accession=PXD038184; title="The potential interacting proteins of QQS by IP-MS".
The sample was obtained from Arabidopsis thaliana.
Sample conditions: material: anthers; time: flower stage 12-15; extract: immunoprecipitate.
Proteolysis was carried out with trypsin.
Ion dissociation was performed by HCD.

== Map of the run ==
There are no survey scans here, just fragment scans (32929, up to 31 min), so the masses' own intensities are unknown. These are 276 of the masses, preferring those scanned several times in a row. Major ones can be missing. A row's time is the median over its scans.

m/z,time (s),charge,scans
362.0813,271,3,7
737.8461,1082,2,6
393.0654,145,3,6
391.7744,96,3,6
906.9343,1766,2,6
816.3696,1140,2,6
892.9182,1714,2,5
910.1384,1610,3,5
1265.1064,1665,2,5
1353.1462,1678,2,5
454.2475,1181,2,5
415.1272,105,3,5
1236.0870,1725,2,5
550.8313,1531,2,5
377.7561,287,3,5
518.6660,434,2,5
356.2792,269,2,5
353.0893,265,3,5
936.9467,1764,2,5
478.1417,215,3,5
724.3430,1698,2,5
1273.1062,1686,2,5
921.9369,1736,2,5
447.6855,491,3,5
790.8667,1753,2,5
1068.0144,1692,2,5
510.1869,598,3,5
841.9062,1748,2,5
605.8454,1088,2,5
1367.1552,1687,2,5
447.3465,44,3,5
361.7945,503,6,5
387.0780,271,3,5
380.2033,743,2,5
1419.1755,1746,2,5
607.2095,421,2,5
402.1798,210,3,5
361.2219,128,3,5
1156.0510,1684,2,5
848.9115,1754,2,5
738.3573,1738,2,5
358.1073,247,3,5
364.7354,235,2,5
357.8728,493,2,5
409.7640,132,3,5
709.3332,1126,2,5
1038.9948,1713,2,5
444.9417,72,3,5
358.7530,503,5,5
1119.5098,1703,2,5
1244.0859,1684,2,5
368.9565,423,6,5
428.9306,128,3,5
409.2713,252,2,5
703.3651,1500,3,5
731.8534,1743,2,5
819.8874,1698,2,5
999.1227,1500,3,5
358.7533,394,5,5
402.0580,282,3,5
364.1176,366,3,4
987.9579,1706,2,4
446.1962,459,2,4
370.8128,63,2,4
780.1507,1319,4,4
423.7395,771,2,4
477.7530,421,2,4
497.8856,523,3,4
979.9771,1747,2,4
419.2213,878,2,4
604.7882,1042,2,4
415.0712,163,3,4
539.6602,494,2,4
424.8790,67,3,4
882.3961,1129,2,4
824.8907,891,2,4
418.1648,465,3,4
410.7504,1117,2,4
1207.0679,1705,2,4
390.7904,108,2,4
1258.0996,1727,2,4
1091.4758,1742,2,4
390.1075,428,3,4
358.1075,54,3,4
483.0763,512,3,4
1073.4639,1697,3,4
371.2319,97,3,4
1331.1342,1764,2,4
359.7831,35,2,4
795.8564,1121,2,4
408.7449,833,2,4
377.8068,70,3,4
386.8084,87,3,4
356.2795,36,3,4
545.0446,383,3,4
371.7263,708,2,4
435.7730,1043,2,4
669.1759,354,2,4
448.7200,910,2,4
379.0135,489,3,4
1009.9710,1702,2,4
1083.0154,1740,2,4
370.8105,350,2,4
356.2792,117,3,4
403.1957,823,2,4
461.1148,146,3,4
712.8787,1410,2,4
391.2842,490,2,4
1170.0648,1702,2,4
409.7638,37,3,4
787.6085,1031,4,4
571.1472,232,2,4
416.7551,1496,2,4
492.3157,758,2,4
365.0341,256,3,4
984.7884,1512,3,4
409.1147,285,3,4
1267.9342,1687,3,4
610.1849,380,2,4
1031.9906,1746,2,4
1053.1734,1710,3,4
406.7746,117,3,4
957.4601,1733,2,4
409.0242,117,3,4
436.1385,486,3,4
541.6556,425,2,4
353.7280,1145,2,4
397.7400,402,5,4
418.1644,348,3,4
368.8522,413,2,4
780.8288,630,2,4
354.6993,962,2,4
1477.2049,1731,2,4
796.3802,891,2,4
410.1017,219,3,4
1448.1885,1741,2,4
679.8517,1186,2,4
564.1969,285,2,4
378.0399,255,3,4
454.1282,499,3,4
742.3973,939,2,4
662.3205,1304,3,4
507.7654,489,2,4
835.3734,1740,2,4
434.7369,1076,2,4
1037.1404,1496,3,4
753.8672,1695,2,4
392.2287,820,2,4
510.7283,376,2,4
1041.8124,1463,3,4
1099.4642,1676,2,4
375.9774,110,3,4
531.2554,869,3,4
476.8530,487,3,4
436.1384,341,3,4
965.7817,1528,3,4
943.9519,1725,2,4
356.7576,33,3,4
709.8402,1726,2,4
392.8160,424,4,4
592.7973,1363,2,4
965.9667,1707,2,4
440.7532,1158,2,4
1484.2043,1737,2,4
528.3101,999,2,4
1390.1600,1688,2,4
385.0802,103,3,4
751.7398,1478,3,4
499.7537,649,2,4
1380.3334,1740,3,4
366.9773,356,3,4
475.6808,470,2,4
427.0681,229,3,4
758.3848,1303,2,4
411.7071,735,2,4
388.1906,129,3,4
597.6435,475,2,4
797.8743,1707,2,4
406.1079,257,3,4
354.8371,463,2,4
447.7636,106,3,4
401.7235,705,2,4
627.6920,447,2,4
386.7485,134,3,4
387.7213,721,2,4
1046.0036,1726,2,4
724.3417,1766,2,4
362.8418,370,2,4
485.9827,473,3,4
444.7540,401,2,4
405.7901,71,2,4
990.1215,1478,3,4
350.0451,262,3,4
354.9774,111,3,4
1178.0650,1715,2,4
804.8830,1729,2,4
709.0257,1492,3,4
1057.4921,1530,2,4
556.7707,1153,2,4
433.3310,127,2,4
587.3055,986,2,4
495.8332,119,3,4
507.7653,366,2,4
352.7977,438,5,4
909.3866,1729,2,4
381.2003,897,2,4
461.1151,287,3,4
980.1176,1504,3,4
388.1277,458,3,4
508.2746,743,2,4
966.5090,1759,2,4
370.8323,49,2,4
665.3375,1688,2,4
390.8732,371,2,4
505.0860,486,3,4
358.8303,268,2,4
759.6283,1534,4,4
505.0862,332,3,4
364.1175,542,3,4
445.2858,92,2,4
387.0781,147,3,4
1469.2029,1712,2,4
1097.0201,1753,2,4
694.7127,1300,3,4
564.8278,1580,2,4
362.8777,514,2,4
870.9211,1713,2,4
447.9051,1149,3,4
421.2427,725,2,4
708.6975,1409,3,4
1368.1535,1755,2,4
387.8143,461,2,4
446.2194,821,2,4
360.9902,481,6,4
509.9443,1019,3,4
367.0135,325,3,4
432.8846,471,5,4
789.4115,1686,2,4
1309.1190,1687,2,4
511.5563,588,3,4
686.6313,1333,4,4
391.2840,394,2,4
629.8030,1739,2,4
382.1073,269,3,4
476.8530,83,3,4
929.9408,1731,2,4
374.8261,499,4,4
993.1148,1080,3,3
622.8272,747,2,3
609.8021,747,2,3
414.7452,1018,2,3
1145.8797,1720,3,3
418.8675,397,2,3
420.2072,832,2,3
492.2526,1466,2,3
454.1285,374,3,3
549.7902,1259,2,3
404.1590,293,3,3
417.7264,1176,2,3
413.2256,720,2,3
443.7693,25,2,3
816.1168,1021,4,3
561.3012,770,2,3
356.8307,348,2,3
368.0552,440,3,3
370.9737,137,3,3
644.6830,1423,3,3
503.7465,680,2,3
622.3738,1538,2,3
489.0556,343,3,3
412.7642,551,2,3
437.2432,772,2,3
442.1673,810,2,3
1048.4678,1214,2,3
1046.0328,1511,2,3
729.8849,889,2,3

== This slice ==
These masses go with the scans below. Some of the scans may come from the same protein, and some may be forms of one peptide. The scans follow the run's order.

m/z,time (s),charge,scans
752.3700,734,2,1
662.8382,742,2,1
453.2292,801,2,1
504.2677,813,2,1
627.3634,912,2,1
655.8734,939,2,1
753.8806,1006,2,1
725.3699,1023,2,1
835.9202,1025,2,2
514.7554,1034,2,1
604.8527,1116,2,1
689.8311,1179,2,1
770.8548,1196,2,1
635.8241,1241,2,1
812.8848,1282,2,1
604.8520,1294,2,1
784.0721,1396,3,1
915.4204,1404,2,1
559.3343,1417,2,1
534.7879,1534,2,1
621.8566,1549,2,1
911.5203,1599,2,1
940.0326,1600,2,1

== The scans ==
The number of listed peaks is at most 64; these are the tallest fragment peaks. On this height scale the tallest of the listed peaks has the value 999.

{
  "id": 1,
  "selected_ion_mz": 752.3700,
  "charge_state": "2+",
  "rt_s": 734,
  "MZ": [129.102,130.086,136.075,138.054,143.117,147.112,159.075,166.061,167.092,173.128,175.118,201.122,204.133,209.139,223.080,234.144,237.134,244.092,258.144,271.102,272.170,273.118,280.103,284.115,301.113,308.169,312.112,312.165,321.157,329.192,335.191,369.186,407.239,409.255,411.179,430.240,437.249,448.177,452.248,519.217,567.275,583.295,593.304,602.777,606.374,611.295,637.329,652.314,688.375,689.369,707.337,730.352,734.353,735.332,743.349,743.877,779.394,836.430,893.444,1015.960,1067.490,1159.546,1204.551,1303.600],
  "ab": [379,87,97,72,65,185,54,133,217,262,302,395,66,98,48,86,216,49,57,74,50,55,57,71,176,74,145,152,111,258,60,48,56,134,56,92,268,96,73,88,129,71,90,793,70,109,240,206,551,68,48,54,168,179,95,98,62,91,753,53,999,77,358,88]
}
Plausible peptides:
  TVVHC[Propionamide]GGSVYTPGR (prob. 90%)
Peak assignments: immonium Y 136.08, a2 173.13, y1 175.12, b2 201.12, VH-CO internal 209.14, VH internal 237.13, HC[Propionamide]-CO internal 284.12, HC[Propionamide] internal 312.11, y3-NH3 312.17, y3 329.19, a4 409.26, VHC[Propionamide] internal 411.18, y4 430.24, b4 437.25, y5 593.30, y11++ 602.78, b5 611.30, y12++ 652.31, y7 779.39, y8 836.43, y9 893.44, y10 1067.49, y11 1204.55

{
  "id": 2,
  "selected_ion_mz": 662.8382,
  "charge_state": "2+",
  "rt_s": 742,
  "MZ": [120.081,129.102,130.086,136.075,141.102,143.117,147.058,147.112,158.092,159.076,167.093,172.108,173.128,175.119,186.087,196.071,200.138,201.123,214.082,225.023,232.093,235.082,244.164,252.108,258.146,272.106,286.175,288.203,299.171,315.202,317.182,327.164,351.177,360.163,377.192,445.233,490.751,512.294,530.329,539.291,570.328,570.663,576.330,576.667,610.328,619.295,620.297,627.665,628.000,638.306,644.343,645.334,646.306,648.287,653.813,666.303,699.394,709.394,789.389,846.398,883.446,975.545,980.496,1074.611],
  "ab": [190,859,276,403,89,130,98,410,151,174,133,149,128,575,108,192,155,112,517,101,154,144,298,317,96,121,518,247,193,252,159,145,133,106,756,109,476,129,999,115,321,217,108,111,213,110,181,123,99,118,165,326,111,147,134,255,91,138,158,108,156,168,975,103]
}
Plausible peptides:
  GSSLPC[Propionamide]VASHPAK (prob. 90%)
Peak assignments: y1-H2O 129.10, y1-NH3 130.09, y1 147.11, y2-H2O 200.14, y2-NH3 201.12, b3-H2O 214.08, b3 232.09, VAS internal 258.15, y3 315.20, b4-H2O 327.16, y9++ 490.75, y5 539.29, y6 610.33, PC[Propionamide]VASH internal 666.30, y7 709.39, y8 883.45, y9 980.50

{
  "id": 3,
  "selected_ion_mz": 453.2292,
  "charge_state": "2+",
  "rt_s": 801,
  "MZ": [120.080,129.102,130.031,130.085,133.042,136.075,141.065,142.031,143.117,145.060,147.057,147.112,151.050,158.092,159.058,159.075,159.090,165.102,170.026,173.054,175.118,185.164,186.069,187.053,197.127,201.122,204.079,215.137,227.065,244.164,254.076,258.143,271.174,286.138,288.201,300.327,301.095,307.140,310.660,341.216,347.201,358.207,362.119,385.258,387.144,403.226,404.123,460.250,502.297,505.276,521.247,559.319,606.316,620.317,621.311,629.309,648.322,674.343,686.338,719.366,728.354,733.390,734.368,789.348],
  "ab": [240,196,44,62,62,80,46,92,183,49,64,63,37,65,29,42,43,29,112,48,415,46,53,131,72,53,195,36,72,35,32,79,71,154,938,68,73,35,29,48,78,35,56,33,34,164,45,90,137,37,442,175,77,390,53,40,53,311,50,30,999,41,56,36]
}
Plausible peptides:
  DGLVC[Propionamide]TAR (prob. 90%)
Peak assignments: a2 145.06, y1-NH3 158.09, b2 173.05, y1 175.12, a3 258.14, b3 286.14, y5++ 310.66, y3 347.20, y4 521.25, y5 620.32, y6 733.39

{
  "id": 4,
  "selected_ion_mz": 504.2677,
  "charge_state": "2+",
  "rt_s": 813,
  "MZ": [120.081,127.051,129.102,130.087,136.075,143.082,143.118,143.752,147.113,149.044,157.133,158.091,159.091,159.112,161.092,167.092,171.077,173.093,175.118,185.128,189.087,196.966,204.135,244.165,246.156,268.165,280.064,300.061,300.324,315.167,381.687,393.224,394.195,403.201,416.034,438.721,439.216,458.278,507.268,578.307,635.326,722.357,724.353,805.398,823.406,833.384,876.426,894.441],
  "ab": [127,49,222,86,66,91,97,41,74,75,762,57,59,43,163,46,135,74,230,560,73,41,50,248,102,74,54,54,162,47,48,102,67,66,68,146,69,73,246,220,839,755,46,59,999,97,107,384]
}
Plausible peptides:
  LATSGANFAR (prob. 99%)
Peak assignments: immonium F 120.08, a2 157.13, y1-NH3 158.09, TS-CO internal 161.09, TS-H2O internal 171.08, AT internal 173.09, y1 175.12, b2 185.13, TS internal 189.09, y2 246.16, b3-H2O 268.17, y3 393.22, y8-H2O++ 403.20, y9-H2O++ 438.72, y9-NH3++ 439.22, y4 507.27, y5 578.31, y6 635.33, y7 722.36, y8-H2O 805.40, y8 823.41, y9-H2O 876.43, y9 894.44

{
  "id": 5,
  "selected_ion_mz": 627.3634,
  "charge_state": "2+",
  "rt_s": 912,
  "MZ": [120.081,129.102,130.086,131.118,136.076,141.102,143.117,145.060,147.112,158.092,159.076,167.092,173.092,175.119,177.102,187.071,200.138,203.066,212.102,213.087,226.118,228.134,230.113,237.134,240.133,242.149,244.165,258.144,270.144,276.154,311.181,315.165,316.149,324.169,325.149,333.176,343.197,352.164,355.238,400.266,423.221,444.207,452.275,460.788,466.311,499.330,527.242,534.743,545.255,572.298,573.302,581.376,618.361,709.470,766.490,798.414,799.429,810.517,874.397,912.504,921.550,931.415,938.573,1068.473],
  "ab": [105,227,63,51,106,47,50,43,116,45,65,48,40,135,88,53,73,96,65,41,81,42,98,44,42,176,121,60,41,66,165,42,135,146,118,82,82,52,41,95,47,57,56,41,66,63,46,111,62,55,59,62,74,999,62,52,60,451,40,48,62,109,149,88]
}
Plausible peptides:
  SDLQTPLVRPK (prob. 99%)
Peak assignments: y1-H2O 129.10, y1-NH3 130.09, y1 147.11, b2 203.07, QT-H2O internal 212.10, QT internal 230.11, LQ internal 242.15, y2 244.17, b3 316.15, LQT internal 343.20, y6++ 355.24, y3 400.27, b4 444.21, y8-H2O++ 460.79, PLVR internal 466.31, y4 499.33, b5-H2O 527.24, b5 545.26, parent-H2O++ 618.36, y6 709.47, y7 810.52, y8-NH3 921.55, y8 938.57

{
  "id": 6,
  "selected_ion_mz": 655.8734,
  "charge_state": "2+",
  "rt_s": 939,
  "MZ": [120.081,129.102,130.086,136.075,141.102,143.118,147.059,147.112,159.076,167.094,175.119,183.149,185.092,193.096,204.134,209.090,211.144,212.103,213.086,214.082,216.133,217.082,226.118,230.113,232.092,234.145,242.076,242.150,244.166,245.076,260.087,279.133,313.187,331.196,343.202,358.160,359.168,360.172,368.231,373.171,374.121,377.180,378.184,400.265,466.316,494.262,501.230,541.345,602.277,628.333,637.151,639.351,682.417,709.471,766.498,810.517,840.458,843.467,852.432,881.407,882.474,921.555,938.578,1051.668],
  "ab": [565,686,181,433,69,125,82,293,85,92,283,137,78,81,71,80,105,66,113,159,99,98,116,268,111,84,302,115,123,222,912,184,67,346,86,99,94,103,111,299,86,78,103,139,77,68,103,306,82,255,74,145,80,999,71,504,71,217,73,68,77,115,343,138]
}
Plausible peptides:
  [Carbamidomethyl]-SDLQTPLVRPK (prob. 50%)
  SD[Carbamidomethyl]LQTPLVRPK (prob. 25%)
Peak assignments, taking the likeliest candidate: y1-H2O 129.10, y1-NH3 130.09, y1 147.11, a2 232.09, b2-H2O 242.08, y2 244.17, b2 260.09, b3 373.17, y3 400.27, PLVR internal 466.32, b4 501.23, b5 602.28, y6 709.47, y7 810.52, y8-NH3 921.56, y8 938.58, y9 1051.67

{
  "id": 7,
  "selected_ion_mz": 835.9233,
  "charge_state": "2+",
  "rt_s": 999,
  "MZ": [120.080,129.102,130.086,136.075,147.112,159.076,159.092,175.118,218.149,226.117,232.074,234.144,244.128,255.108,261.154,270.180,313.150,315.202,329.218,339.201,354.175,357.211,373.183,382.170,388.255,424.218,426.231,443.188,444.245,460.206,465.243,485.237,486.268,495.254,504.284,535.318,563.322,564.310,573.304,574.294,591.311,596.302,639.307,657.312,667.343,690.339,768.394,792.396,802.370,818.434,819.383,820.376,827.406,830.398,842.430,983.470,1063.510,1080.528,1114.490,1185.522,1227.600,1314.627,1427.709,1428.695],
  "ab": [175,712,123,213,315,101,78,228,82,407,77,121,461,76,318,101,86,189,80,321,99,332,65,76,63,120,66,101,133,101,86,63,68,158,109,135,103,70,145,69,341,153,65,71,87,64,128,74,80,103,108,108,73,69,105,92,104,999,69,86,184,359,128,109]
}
Plausible peptides:
  DKLSFPSQTATAYNK (prob. 99%)
Peak assignments: immonium F 120.08, y1-H2O 129.10, y1-NH3 130.09, immonium Y 136.08, y1 147.11, b2-H2O 226.12, b2 244.13, y2 261.15, PSQ internal 313.15, a3 329.22, b3-H2O 339.20, b3 357.21, y3 424.22, b4-H2O 426.23, b4 444.25, PSQTA internal 485.24, y4 495.25, b5-H2O 573.30, b5 591.31, y5 596.30, y6 667.34, parent-NH3++ 827.41, y9 983.47, y10-NH3 1063.51, y10 1080.53, y11 1227.60, y12 1314.63, y13 1427.71

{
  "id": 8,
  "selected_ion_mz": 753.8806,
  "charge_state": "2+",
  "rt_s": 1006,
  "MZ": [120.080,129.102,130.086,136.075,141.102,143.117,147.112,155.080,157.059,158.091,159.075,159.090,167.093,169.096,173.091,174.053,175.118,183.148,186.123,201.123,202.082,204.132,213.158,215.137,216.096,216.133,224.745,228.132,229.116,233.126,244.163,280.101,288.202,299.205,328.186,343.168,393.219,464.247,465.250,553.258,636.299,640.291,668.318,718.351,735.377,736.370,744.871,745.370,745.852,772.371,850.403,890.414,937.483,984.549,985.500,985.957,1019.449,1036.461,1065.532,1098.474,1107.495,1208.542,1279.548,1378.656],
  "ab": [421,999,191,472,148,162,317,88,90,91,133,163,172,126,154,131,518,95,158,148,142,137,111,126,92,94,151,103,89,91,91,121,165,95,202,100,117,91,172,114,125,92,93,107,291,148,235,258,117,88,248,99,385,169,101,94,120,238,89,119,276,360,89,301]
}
Plausible peptides:
  KGLTAE[Carbamidomethyl]DVNEAFR (prob. 70%)
Peak assignments: immonium F 120.08, y1-NH3 158.09, b2-NH3 169.10, y1 175.12, b2 186.12, b3 299.21, y3 393.22, y5 636.30, y6-NH3 718.35, y6 735.38, parent-H2O++ 744.87, parent-NH3++ 745.37, b7 772.37, y7 850.40, b9 985.50, y8-NH3 1019.45, y8 1036.46, y9 1107.50, y10 1208.54, y12 1378.66

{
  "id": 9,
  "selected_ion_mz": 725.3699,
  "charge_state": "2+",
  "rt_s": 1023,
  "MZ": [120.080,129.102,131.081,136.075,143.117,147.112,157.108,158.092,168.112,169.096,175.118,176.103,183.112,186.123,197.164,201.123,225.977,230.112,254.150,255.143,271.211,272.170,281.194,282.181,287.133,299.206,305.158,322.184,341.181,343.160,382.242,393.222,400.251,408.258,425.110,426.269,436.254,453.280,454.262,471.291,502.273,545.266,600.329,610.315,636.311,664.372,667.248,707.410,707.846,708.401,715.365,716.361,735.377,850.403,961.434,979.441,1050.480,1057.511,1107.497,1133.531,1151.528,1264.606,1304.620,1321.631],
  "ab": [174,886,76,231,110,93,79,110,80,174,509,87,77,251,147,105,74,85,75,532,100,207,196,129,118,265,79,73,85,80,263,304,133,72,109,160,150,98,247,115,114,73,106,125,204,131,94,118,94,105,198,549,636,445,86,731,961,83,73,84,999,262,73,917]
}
Plausible peptides:
  KGLTAEDVNEAFR (prob. 99%)
Peak assignments: immonium F 120.08, y1-H2O 157.11, y1-NH3 158.09, b2-H2O 168.11, b2-NH3 169.10, y1 175.12, b2 186.12, a3 271.21, b3-H2O 281.19, b3-NH3 282.18, b3 299.21, y2-NH3 305.16, y2 322.18, VNE internal 343.16, b4-H2O 382.24, y3 393.22, b4 400.25, b5-H2O 453.28, b5-NH3 454.26, b5 471.29, b6 600.33, y5 636.31, b7 715.37, parent-H2O++ 716.36, y6 735.38, y7 850.40, y8-H2O 961.43, y8 979.44, y9 1050.48, b10 1057.51, y10 1151.53, y11 1264.61, y12 1321.63

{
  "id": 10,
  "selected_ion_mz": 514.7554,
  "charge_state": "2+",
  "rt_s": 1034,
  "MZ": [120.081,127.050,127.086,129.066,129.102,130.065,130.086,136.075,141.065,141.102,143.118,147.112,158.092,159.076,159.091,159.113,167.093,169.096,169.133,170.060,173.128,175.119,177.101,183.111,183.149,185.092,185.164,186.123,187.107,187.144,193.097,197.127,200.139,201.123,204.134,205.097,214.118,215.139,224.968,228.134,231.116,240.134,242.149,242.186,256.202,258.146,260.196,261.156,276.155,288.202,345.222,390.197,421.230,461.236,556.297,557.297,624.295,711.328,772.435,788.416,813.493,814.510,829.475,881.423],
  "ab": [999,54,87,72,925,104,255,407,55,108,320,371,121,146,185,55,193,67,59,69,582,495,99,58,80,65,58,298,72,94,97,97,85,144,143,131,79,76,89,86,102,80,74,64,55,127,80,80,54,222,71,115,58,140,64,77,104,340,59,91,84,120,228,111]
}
Plausible peptides:
  FGISYAE[Carbamidomethyl]GK (prob. 75%)
Peak assignments: immonium F 120.08, y1-H2O 129.10, y1-NH3 130.09, immonium Y 136.08, y1 147.11, a2 177.10, y2-H2O 186.12, y2-NH3 187.11, y2 204.13, b2 205.10, GIS-H2O internal 240.13, GIS internal 258.15, y3 390.20, y4 461.24, y5 624.30, y6 711.33, y8 881.42

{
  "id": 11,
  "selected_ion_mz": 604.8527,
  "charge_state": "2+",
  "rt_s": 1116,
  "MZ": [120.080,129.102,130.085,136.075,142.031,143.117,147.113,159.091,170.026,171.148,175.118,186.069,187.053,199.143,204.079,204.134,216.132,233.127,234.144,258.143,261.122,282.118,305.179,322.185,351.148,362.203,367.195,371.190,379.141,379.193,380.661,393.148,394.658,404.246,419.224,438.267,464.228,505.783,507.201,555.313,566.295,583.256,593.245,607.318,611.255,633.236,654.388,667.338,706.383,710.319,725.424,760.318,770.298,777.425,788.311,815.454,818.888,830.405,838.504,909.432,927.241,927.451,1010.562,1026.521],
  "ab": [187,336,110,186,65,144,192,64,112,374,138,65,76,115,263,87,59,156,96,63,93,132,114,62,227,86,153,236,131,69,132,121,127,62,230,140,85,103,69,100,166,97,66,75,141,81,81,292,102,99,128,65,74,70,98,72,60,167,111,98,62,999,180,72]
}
Plausible peptides:
  VVD[Carbamidomethyl]LAHLVASK (prob. 90%)
Peak assignments: y1-H2O 129.10, y1-NH3 130.09, y1 147.11, a2 171.15, b2 199.14, y2-H2O 216.13, y2 234.14, VAS internal 258.14, y3 305.18, LAH internal 322.19, b3 371.19, y4 404.25, y9++ 505.78, b5 555.31, y6 654.39, y7 725.42, y8 838.50, y9 1010.56

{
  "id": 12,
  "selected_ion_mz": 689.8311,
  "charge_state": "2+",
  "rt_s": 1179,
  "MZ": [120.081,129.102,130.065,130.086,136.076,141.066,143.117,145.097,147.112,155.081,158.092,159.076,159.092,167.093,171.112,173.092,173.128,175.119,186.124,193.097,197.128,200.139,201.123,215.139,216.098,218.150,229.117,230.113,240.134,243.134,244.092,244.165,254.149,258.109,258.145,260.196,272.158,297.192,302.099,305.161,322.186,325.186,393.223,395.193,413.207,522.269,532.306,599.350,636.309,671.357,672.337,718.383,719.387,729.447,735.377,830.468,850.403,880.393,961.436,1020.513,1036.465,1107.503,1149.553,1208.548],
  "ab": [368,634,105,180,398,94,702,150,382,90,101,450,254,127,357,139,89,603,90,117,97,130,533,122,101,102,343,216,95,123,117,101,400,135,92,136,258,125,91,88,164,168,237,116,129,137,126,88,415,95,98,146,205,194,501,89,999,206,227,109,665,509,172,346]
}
Relative to scan 9, the neutral mass is about 71.08 Da lighter. The peaks in common include scan 9's y1, y2, y3, y5, y6 and y7.
Plausible peptides:
  GLTAE[Carbamidomethyl]DVNEAFR (prob. 90%)
Peak assignments: immonium F 120.08, a2 143.12, TA-CO internal 145.10, TA-H2O internal 155.08, y1-NH3 158.09, b2 171.11, TA internal 173.09, y1 175.12, LT-H2O internal 197.13, LT internal 215.14, NE-CO internal 216.10, AE[Carbamidomethyl]-CO internal 230.11, NE internal 244.09, a3 244.17, b3-H2O 254.15, AE[Carbamidomethyl] internal 258.11, b3 272.16, E[Carbamidomethyl]D internal 302.10, y2-NH3 305.16, y2 322.19, b4-H2O 325.19, y3 393.22, y4 522.27, y5 636.31, y6 735.38, y7 850.40, y8 1036.47, y9 1107.50, y10 1208.55

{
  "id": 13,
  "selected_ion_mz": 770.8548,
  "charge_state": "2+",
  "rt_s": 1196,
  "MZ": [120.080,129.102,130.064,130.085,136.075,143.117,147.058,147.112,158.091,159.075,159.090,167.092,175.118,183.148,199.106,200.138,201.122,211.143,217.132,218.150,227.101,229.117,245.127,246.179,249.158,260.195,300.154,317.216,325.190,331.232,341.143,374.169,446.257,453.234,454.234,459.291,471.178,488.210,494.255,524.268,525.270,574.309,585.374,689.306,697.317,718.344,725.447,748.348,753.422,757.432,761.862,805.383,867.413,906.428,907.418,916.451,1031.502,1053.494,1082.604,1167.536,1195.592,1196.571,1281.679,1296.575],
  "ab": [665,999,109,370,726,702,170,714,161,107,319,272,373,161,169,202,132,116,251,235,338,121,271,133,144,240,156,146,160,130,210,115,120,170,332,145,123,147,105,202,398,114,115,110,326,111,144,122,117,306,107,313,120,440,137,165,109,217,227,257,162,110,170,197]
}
Plausible peptides:
  FPENFTGC[Propionamide]QDLAK (prob. 75%)
Peak assignments: immonium F 120.08, y1-H2O 129.10, y1-NH3 130.09, y1 147.11, y2-H2O 200.14, y2-NH3 201.12, a2 217.13, y2 218.15, b2 245.13, DLA internal 300.15, y3 331.23, PEN internal 341.14, b3 374.17, y4 446.26, b4-NH3 471.18, b4 488.21, y5 574.31, y12++ 697.32, y7 805.38, y8 906.43, y9 1053.49, y10 1167.54, y11 1296.58

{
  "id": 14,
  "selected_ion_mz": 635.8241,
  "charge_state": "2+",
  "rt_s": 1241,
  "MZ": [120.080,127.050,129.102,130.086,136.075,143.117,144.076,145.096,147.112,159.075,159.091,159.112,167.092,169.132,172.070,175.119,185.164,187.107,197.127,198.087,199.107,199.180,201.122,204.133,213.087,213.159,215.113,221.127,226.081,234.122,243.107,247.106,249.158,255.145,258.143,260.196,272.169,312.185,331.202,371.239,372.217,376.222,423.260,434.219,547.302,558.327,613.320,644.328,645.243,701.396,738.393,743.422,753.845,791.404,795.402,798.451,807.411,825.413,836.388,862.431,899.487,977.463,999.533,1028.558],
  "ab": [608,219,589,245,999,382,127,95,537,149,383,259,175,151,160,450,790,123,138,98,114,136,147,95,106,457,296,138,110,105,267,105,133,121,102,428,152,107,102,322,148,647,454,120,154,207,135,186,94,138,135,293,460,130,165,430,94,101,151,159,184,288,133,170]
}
Plausible peptides:
  [Carbamidomethyl]-NAETPPLSAWK (prob. 80%)
Peak assignments: y1-H2O 129.10, y1-NH3 130.09, a1 144.08, y1 147.11, immonium W 159.09, b1 172.07, a2 215.11, b2-NH3 226.08, b2 243.11, y6 701.40, y7 798.45, y8 899.49

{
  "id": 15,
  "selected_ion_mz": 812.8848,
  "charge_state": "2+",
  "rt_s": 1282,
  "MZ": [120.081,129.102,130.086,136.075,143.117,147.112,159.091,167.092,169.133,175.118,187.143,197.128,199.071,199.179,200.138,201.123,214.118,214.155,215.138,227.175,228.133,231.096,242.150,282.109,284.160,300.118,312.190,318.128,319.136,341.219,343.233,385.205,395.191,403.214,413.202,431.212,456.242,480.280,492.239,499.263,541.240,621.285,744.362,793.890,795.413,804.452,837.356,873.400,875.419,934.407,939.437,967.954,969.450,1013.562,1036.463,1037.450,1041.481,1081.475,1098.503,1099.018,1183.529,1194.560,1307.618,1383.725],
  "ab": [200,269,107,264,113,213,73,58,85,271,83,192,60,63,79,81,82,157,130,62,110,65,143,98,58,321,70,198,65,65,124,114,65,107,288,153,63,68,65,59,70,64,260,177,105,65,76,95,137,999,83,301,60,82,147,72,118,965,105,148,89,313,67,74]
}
Plausible peptides:
  ESTLIFPSEETSER (prob. 99%)
Peak assignments: immonium F 120.08, y1 175.12, TL-CO internal 187.14, TL-H2O internal 197.13, b2-H2O 199.07, LI-CO internal 199.18, TL internal 215.14, LI internal 227.18, ET internal 231.10, b3-H2O 300.12, b3 318.13, a4 403.21, b4-H2O 413.20, b4 431.21, y4 492.24, y9++ 541.24, y5 621.29, y7 837.36, y8 934.41, y9 1081.48, y10 1194.56

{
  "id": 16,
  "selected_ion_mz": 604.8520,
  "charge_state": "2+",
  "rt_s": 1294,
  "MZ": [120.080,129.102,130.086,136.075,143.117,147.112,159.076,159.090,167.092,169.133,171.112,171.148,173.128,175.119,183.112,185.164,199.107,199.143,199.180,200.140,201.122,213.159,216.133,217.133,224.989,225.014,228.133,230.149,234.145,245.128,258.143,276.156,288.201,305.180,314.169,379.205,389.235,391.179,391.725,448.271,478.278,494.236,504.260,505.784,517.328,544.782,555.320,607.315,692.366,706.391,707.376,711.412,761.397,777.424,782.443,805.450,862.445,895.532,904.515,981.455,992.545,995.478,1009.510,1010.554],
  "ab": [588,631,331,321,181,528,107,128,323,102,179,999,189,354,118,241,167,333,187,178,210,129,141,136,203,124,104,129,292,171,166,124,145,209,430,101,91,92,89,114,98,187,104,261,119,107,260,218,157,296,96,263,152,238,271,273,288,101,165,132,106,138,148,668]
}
The same precursor as scan 11, but 3 min later. A modification may sit on another residue here, which would move the fragments between the two sites. Recurring here: scan 11's b2, y1, y2, y3, y9 and y9++.
Plausible peptides:
  VVDLAH[Carbamidomethyl]LVASK (prob. 90%)
Peak assignments: y1-H2O 129.10, y1-NH3 130.09, VA-CO internal 143.12, y1 147.11, AS internal 159.08, VA internal 171.11, a2 171.15, LV-CO internal 185.16, b2 199.14, LV internal 213.16, y2-H2O 216.13, y2 234.15, VAS internal 258.14, y3 305.18, b3 314.17, LAH[Carbamidomethyl] internal 379.21, y7++ 391.73, y8++ 448.27, AH[Carbamidomethyl]LV internal 478.28, DLAH[Carbamidomethyl] internal 494.24, y9++ 505.78, y5 517.33, y10++ 555.32, b6 692.37, y6 711.41, y7 782.44, b7 805.45, y8 895.53, b8 904.52, y9-H2O 992.55, y9 1010.55

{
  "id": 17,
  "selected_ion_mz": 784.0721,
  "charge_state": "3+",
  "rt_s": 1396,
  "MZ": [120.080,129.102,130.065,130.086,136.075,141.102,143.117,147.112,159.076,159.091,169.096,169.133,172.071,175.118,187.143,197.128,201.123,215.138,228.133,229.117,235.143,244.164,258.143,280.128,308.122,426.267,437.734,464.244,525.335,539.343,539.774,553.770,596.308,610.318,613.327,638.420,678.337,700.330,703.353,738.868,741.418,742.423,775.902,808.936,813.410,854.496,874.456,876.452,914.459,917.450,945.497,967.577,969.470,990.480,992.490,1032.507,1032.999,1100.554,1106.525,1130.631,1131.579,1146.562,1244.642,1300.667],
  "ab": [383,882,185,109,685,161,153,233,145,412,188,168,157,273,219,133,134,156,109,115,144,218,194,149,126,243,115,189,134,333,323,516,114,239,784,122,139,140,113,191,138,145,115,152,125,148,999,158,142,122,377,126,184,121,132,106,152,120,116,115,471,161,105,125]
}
Plausible peptides:
  VGTLFHQDAHLWAPVVDTTSR (prob. 99%)
Peak assignments: immonium F 120.08, a2 129.10, AP-CO internal 141.10, GT internal 159.08, immonium W 159.09, AP internal 169.10, PV-CO internal 169.13, y1 175.12, TL-CO internal 187.14, PV internal 197.13, TL internal 215.14, b3 258.14, y8++ 437.73, y4 464.24, b10++ 553.77, b11++ 610.32, y6 678.34, b12++ 703.35, b13++ 738.87, y8 874.46, y9 945.50, b9 969.47, y17++ 990.48, b10 1106.53, y10 1131.58, y11 1244.64

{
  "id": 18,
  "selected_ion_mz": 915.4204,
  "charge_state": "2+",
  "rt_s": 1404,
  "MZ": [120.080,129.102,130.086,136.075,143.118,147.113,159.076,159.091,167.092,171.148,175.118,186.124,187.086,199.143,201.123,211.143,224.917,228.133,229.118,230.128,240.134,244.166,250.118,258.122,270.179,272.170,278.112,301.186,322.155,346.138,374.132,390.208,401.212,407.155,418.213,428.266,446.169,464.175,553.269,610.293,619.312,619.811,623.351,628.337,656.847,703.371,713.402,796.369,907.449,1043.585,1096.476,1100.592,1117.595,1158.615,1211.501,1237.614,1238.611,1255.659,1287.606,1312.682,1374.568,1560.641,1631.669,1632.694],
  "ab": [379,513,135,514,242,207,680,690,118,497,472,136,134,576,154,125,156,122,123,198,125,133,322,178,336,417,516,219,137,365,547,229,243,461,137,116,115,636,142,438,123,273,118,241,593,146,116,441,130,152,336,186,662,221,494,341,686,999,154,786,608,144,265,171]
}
Plausible peptides:
  VVAWYDNE[Carbamidomethyl]WGYSQR (prob. 70%)
Peak assignments: immonium Y 136.08, immonium W 159.09, a2 171.15, y1 175.12, b2 199.14, b3 270.18, y3 390.21, y4 553.27, y5 610.29, y6 796.37, y8 1096.48, y9 1211.50, y10 1374.57, y11 1560.64, y12 1631.67

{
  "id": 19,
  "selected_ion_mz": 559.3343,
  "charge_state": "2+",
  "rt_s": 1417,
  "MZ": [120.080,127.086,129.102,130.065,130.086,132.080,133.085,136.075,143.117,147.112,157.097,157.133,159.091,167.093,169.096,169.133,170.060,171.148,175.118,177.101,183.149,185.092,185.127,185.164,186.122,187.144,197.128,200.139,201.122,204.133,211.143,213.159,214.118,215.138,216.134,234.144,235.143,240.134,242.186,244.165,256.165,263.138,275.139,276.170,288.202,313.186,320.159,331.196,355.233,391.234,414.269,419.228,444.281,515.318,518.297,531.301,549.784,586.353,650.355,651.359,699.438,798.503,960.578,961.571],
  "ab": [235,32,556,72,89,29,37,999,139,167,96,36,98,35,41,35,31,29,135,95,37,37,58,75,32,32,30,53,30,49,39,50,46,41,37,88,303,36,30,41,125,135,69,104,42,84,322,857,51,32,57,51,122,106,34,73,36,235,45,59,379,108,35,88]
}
Plausible peptides:
  GVYVLAALPSK (prob. 99%)
Peak assignments: a2 129.10, y1-NH3 130.09, immonium Y 136.08, y1 147.11, b2 157.10, LA-CO internal 157.13, LP-CO internal 183.15, PS internal 185.09, LA internal 185.13, VL-CO internal 185.16, LP internal 211.14, VL internal 213.16, y2-H2O 216.13, y2 234.14, VY-CO internal 235.14, LAA internal 256.17, VY internal 263.14, y3-H2O 313.19, b3 320.16, y3 331.20, VLAA internal 355.23, a4 391.23, b4 419.23, y4 444.28, y5 515.32, y6 586.35, y7 699.44, y8 798.50, y9 961.57

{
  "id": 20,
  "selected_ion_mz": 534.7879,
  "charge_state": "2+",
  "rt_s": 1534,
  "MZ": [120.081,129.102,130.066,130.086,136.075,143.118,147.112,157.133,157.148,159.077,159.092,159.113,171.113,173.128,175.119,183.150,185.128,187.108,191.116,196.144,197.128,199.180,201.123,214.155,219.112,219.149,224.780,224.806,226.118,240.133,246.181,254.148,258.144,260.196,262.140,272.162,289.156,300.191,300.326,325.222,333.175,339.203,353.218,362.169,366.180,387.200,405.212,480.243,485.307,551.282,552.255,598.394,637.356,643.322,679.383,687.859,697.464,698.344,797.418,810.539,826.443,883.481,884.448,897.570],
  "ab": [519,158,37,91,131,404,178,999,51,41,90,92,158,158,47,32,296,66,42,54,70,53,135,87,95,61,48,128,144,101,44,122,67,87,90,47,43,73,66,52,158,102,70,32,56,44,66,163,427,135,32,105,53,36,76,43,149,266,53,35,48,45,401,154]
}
Plausible peptides:
  AISVFAFADK (prob. 99%)
Peak assignments: immonium F 120.08, y1-H2O 129.10, y1-NH3 130.09, y1 147.11, a2 157.13, SV-CO internal 159.11, IS-CO internal 173.13, b2 185.13, SV internal 187.11, FA-CO internal 191.12, IS internal 201.12, FA internal 219.11, b3-H2O 254.15, y2 262.14, b3 272.16, ISV internal 300.19, y3 333.18, b4-H2O 353.22, FAF internal 366.18, SVFA internal 405.21, y4 480.24, y5 551.28, y6 698.34, y7 797.42, y8 884.45
Likely interfering peptide: AVSLVLPQLK (2+), giving b2 171.11, b3 258.14, y2 260.20, y4 485.31, y5 598.39, y7 810.54, y8 897.57

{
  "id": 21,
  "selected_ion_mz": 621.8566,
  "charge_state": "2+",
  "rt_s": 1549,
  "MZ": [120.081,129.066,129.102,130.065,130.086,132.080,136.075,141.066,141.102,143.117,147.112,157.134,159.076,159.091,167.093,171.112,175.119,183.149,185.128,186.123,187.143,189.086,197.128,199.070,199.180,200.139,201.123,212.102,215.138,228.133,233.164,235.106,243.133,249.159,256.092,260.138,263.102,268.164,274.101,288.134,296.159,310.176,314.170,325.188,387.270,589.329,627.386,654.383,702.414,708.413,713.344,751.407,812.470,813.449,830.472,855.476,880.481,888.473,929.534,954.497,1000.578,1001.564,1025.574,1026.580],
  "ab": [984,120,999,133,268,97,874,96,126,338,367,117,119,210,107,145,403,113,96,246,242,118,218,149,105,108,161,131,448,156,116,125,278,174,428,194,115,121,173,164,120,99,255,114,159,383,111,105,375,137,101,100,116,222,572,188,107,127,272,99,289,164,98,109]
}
Plausible peptides:
  ELAVQISDVLR (prob. 99%)
Peak assignments: y1 175.12, a2 215.14, b2 243.13, b3-H2O 296.16, b3 314.17, y3 387.27, y5 589.33, b6 654.38, y6 702.41, y7-H2O 812.47, y7-NH3 813.45, y7 830.47, y8 929.53, y9 1000.58

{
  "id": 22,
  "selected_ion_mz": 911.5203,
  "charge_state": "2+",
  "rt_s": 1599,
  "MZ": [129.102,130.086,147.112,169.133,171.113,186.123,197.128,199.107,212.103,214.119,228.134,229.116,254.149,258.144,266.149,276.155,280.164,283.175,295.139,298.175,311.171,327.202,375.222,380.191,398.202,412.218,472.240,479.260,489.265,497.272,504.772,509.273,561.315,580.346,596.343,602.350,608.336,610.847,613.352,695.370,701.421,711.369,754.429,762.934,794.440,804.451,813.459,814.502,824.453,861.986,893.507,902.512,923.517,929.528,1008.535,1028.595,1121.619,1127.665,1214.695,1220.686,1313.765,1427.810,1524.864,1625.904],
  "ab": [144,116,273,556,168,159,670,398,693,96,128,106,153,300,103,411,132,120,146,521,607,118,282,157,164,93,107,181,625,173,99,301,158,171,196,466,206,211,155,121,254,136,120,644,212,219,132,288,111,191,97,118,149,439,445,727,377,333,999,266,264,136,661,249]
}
Plausible peptides:
  VPTPNVSVVDLVINVEK (prob. 99%)
Peak assignments: y1-H2O 129.10, y1-NH3 130.09, y1 147.11, a2 169.13, PT-CO internal 171.11, NV-CO internal 186.12, b2 197.13, PT internal 199.11, PN internal 212.10, NV internal 214.12, IN internal 228.13, DL internal 229.12, y2-H2O 258.14, y2 276.16, b3-H2O 280.16, b3 298.18, PNV internal 311.17, VIN internal 327.20, y3 375.22, PNVS internal 398.20, TPNV internal 412.22, y4-NH3 472.24, y4 489.27, PNVSV internal 497.27, b5 509.27, a6 580.35, PNVSVV internal 596.34, y5 602.35, b6 608.34, b7 695.37, y6 701.42, y14++ 762.93, b8 794.44, y15-H2O++ 804.45, y15++ 813.46, y7 814.50, y16++ 861.99, b9 893.51, parent-H2O++ 902.51, y8 929.53, b10 1008.54, y9 1028.60, b11 1121.62, y10 1127.67, y11 1214.70, b12 1220.69, y12 1313.77, y13 1427.81, y14 1524.86, y15 1625.90

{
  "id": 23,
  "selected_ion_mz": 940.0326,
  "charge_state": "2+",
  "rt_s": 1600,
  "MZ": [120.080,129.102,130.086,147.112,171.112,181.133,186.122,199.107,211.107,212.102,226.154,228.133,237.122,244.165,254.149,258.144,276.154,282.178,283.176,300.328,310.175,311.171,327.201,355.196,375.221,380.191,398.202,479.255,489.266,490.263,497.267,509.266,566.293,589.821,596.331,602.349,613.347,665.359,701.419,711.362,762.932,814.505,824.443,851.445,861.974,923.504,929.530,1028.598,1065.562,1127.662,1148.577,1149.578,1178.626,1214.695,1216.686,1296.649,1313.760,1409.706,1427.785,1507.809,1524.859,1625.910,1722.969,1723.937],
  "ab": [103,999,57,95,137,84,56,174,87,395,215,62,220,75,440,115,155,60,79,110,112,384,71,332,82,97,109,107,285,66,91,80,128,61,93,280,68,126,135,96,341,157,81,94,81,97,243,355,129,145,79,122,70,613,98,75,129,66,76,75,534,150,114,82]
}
Against scan 22, the neutral mass is about 57.02 Da heavier. The peaks in common include that scan's y10, y11, y12, y13, y14, y14++, y15 and y16++. Moved by the same mass: that scan's b2 to 254.15, b3 to 355.20, b5 to 566.29, b6 to 665.36, b10 to 1065.56.
Plausible peptides:
  [Carbamidomethyl]-VPTPNVSVVDLVINVEK (prob. 75%)
Peak assignments: a1 129.10, y1-NH3 130.09, y1 147.11, PT-CO internal 171.11, PT internal 199.11, PN internal 212.10, a2 226.15, IN internal 228.13, b2 254.15, y2-H2O 258.14, y2 276.15, PNV internal 311.17, a3 327.20, b3 355.20, y3 375.22, PNVS internal 398.20, y4 489.27, PNVSV internal 497.27, PTPNV internal 509.27, b5 566.29, y5 602.35, b6 665.36, y6 701.42, y14++ 762.93, y7 814.51, y16++ 861.97, y8 929.53, y9 1028.60, b10 1065.56, y10 1127.66, b11 1178.63, y11 1214.70, y12 1313.76, y13 1427.79, y14-NH3 1507.81, y14 1524.86, y15 1625.91, y16 1722.97

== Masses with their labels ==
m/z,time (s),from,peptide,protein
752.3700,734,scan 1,TVVHC[Propionamide]GGSVYTPGR,At4g02290
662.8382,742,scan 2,GSSLPC[Propionamide]VASHPAK,At4g02290
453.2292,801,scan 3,DGLVC[Propionamide]TAR,DIM
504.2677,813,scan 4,LATSGANFAR,PSAN
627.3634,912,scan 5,SDLQTPLVRPK,DIM
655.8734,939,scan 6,[Carbamidomethyl]-SDLQTPLVRPK (only a guess),"DIM, if the peptide is right"
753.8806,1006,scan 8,KGLTAE[Carbamidomethyl]DVNEAFR (uncertain),"GAPB, if the peptide is right"
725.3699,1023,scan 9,KGLTAEDVNEAFR,GAPB
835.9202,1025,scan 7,DKLSFPSQTATAYNK,At5g10770
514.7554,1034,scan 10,FGISYAE[Carbamidomethyl]GK (uncertain),"At1g60710, if the peptide is right"
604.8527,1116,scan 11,VVD[Carbamidomethyl]LAHLVASK,GAPB
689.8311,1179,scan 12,GLTAE[Carbamidomethyl]DVNEAFR,GAPB
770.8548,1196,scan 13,FPENFTGC[Propionamide]QDLAK (uncertain),"PSAN, if the peptide is right"
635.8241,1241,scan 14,[Carbamidomethyl]-NAETPPLSAWK (uncertain),"At1g60710, if the peptide is right"
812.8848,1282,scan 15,ESTLIFPSEETSER,GLC
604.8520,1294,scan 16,VVDLAH[Carbamidomethyl]LVASK,GAPB
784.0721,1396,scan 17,VGTLFHQDAHLWAPVVDTTSR,P5CSB
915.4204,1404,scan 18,VVAWYDNE[Carbamidomethyl]WGYSQR (uncertain),"GAPB, if the peptide is right"
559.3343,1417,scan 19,GVYVLAALPSK,GLC
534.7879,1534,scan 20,AISVFAFADK,At4g02290
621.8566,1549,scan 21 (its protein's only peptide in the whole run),ELAVQISDVLR,RH5 (rests on one peptide)
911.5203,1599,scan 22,VPTPNVSVVDLVINVEK,GAPB
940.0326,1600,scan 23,[Carbamidomethyl]-VPTPNVSVVDLVINVEK (uncertain),"GAPB, if the peptide is right"

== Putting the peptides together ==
- Scans 1, 2 and 20: 3 peptides of Endoglucanase 17 (At4g02290, O81416). These scans cover residues 227-236, 385-398 and 436-448 of its 516 residues.
- Scans 3 and 5: 2 peptides of Delta(24)-sterol reductase (DIM, Q39085). These scans cover residues 2-12 and 82-89 of its 561 residues. Scan 6 may belong here too.
- Scans 9, 11, 12, 16 and 22: 4 peptides of Glyceraldehyde-3-phosphate dehydrogenase GAPB, chloroplastic (GAPB, P25857). These scans cover residues 317-346 and 407-417 of its 447 residues. Scans 8, 18 and 23 may belong here too.
- Scans 15 and 19: 2 peptides of Acyltransferase GLAUCE (GLC, O80816). These scans cover residues 22-35 and 426-436 of its 450 residues.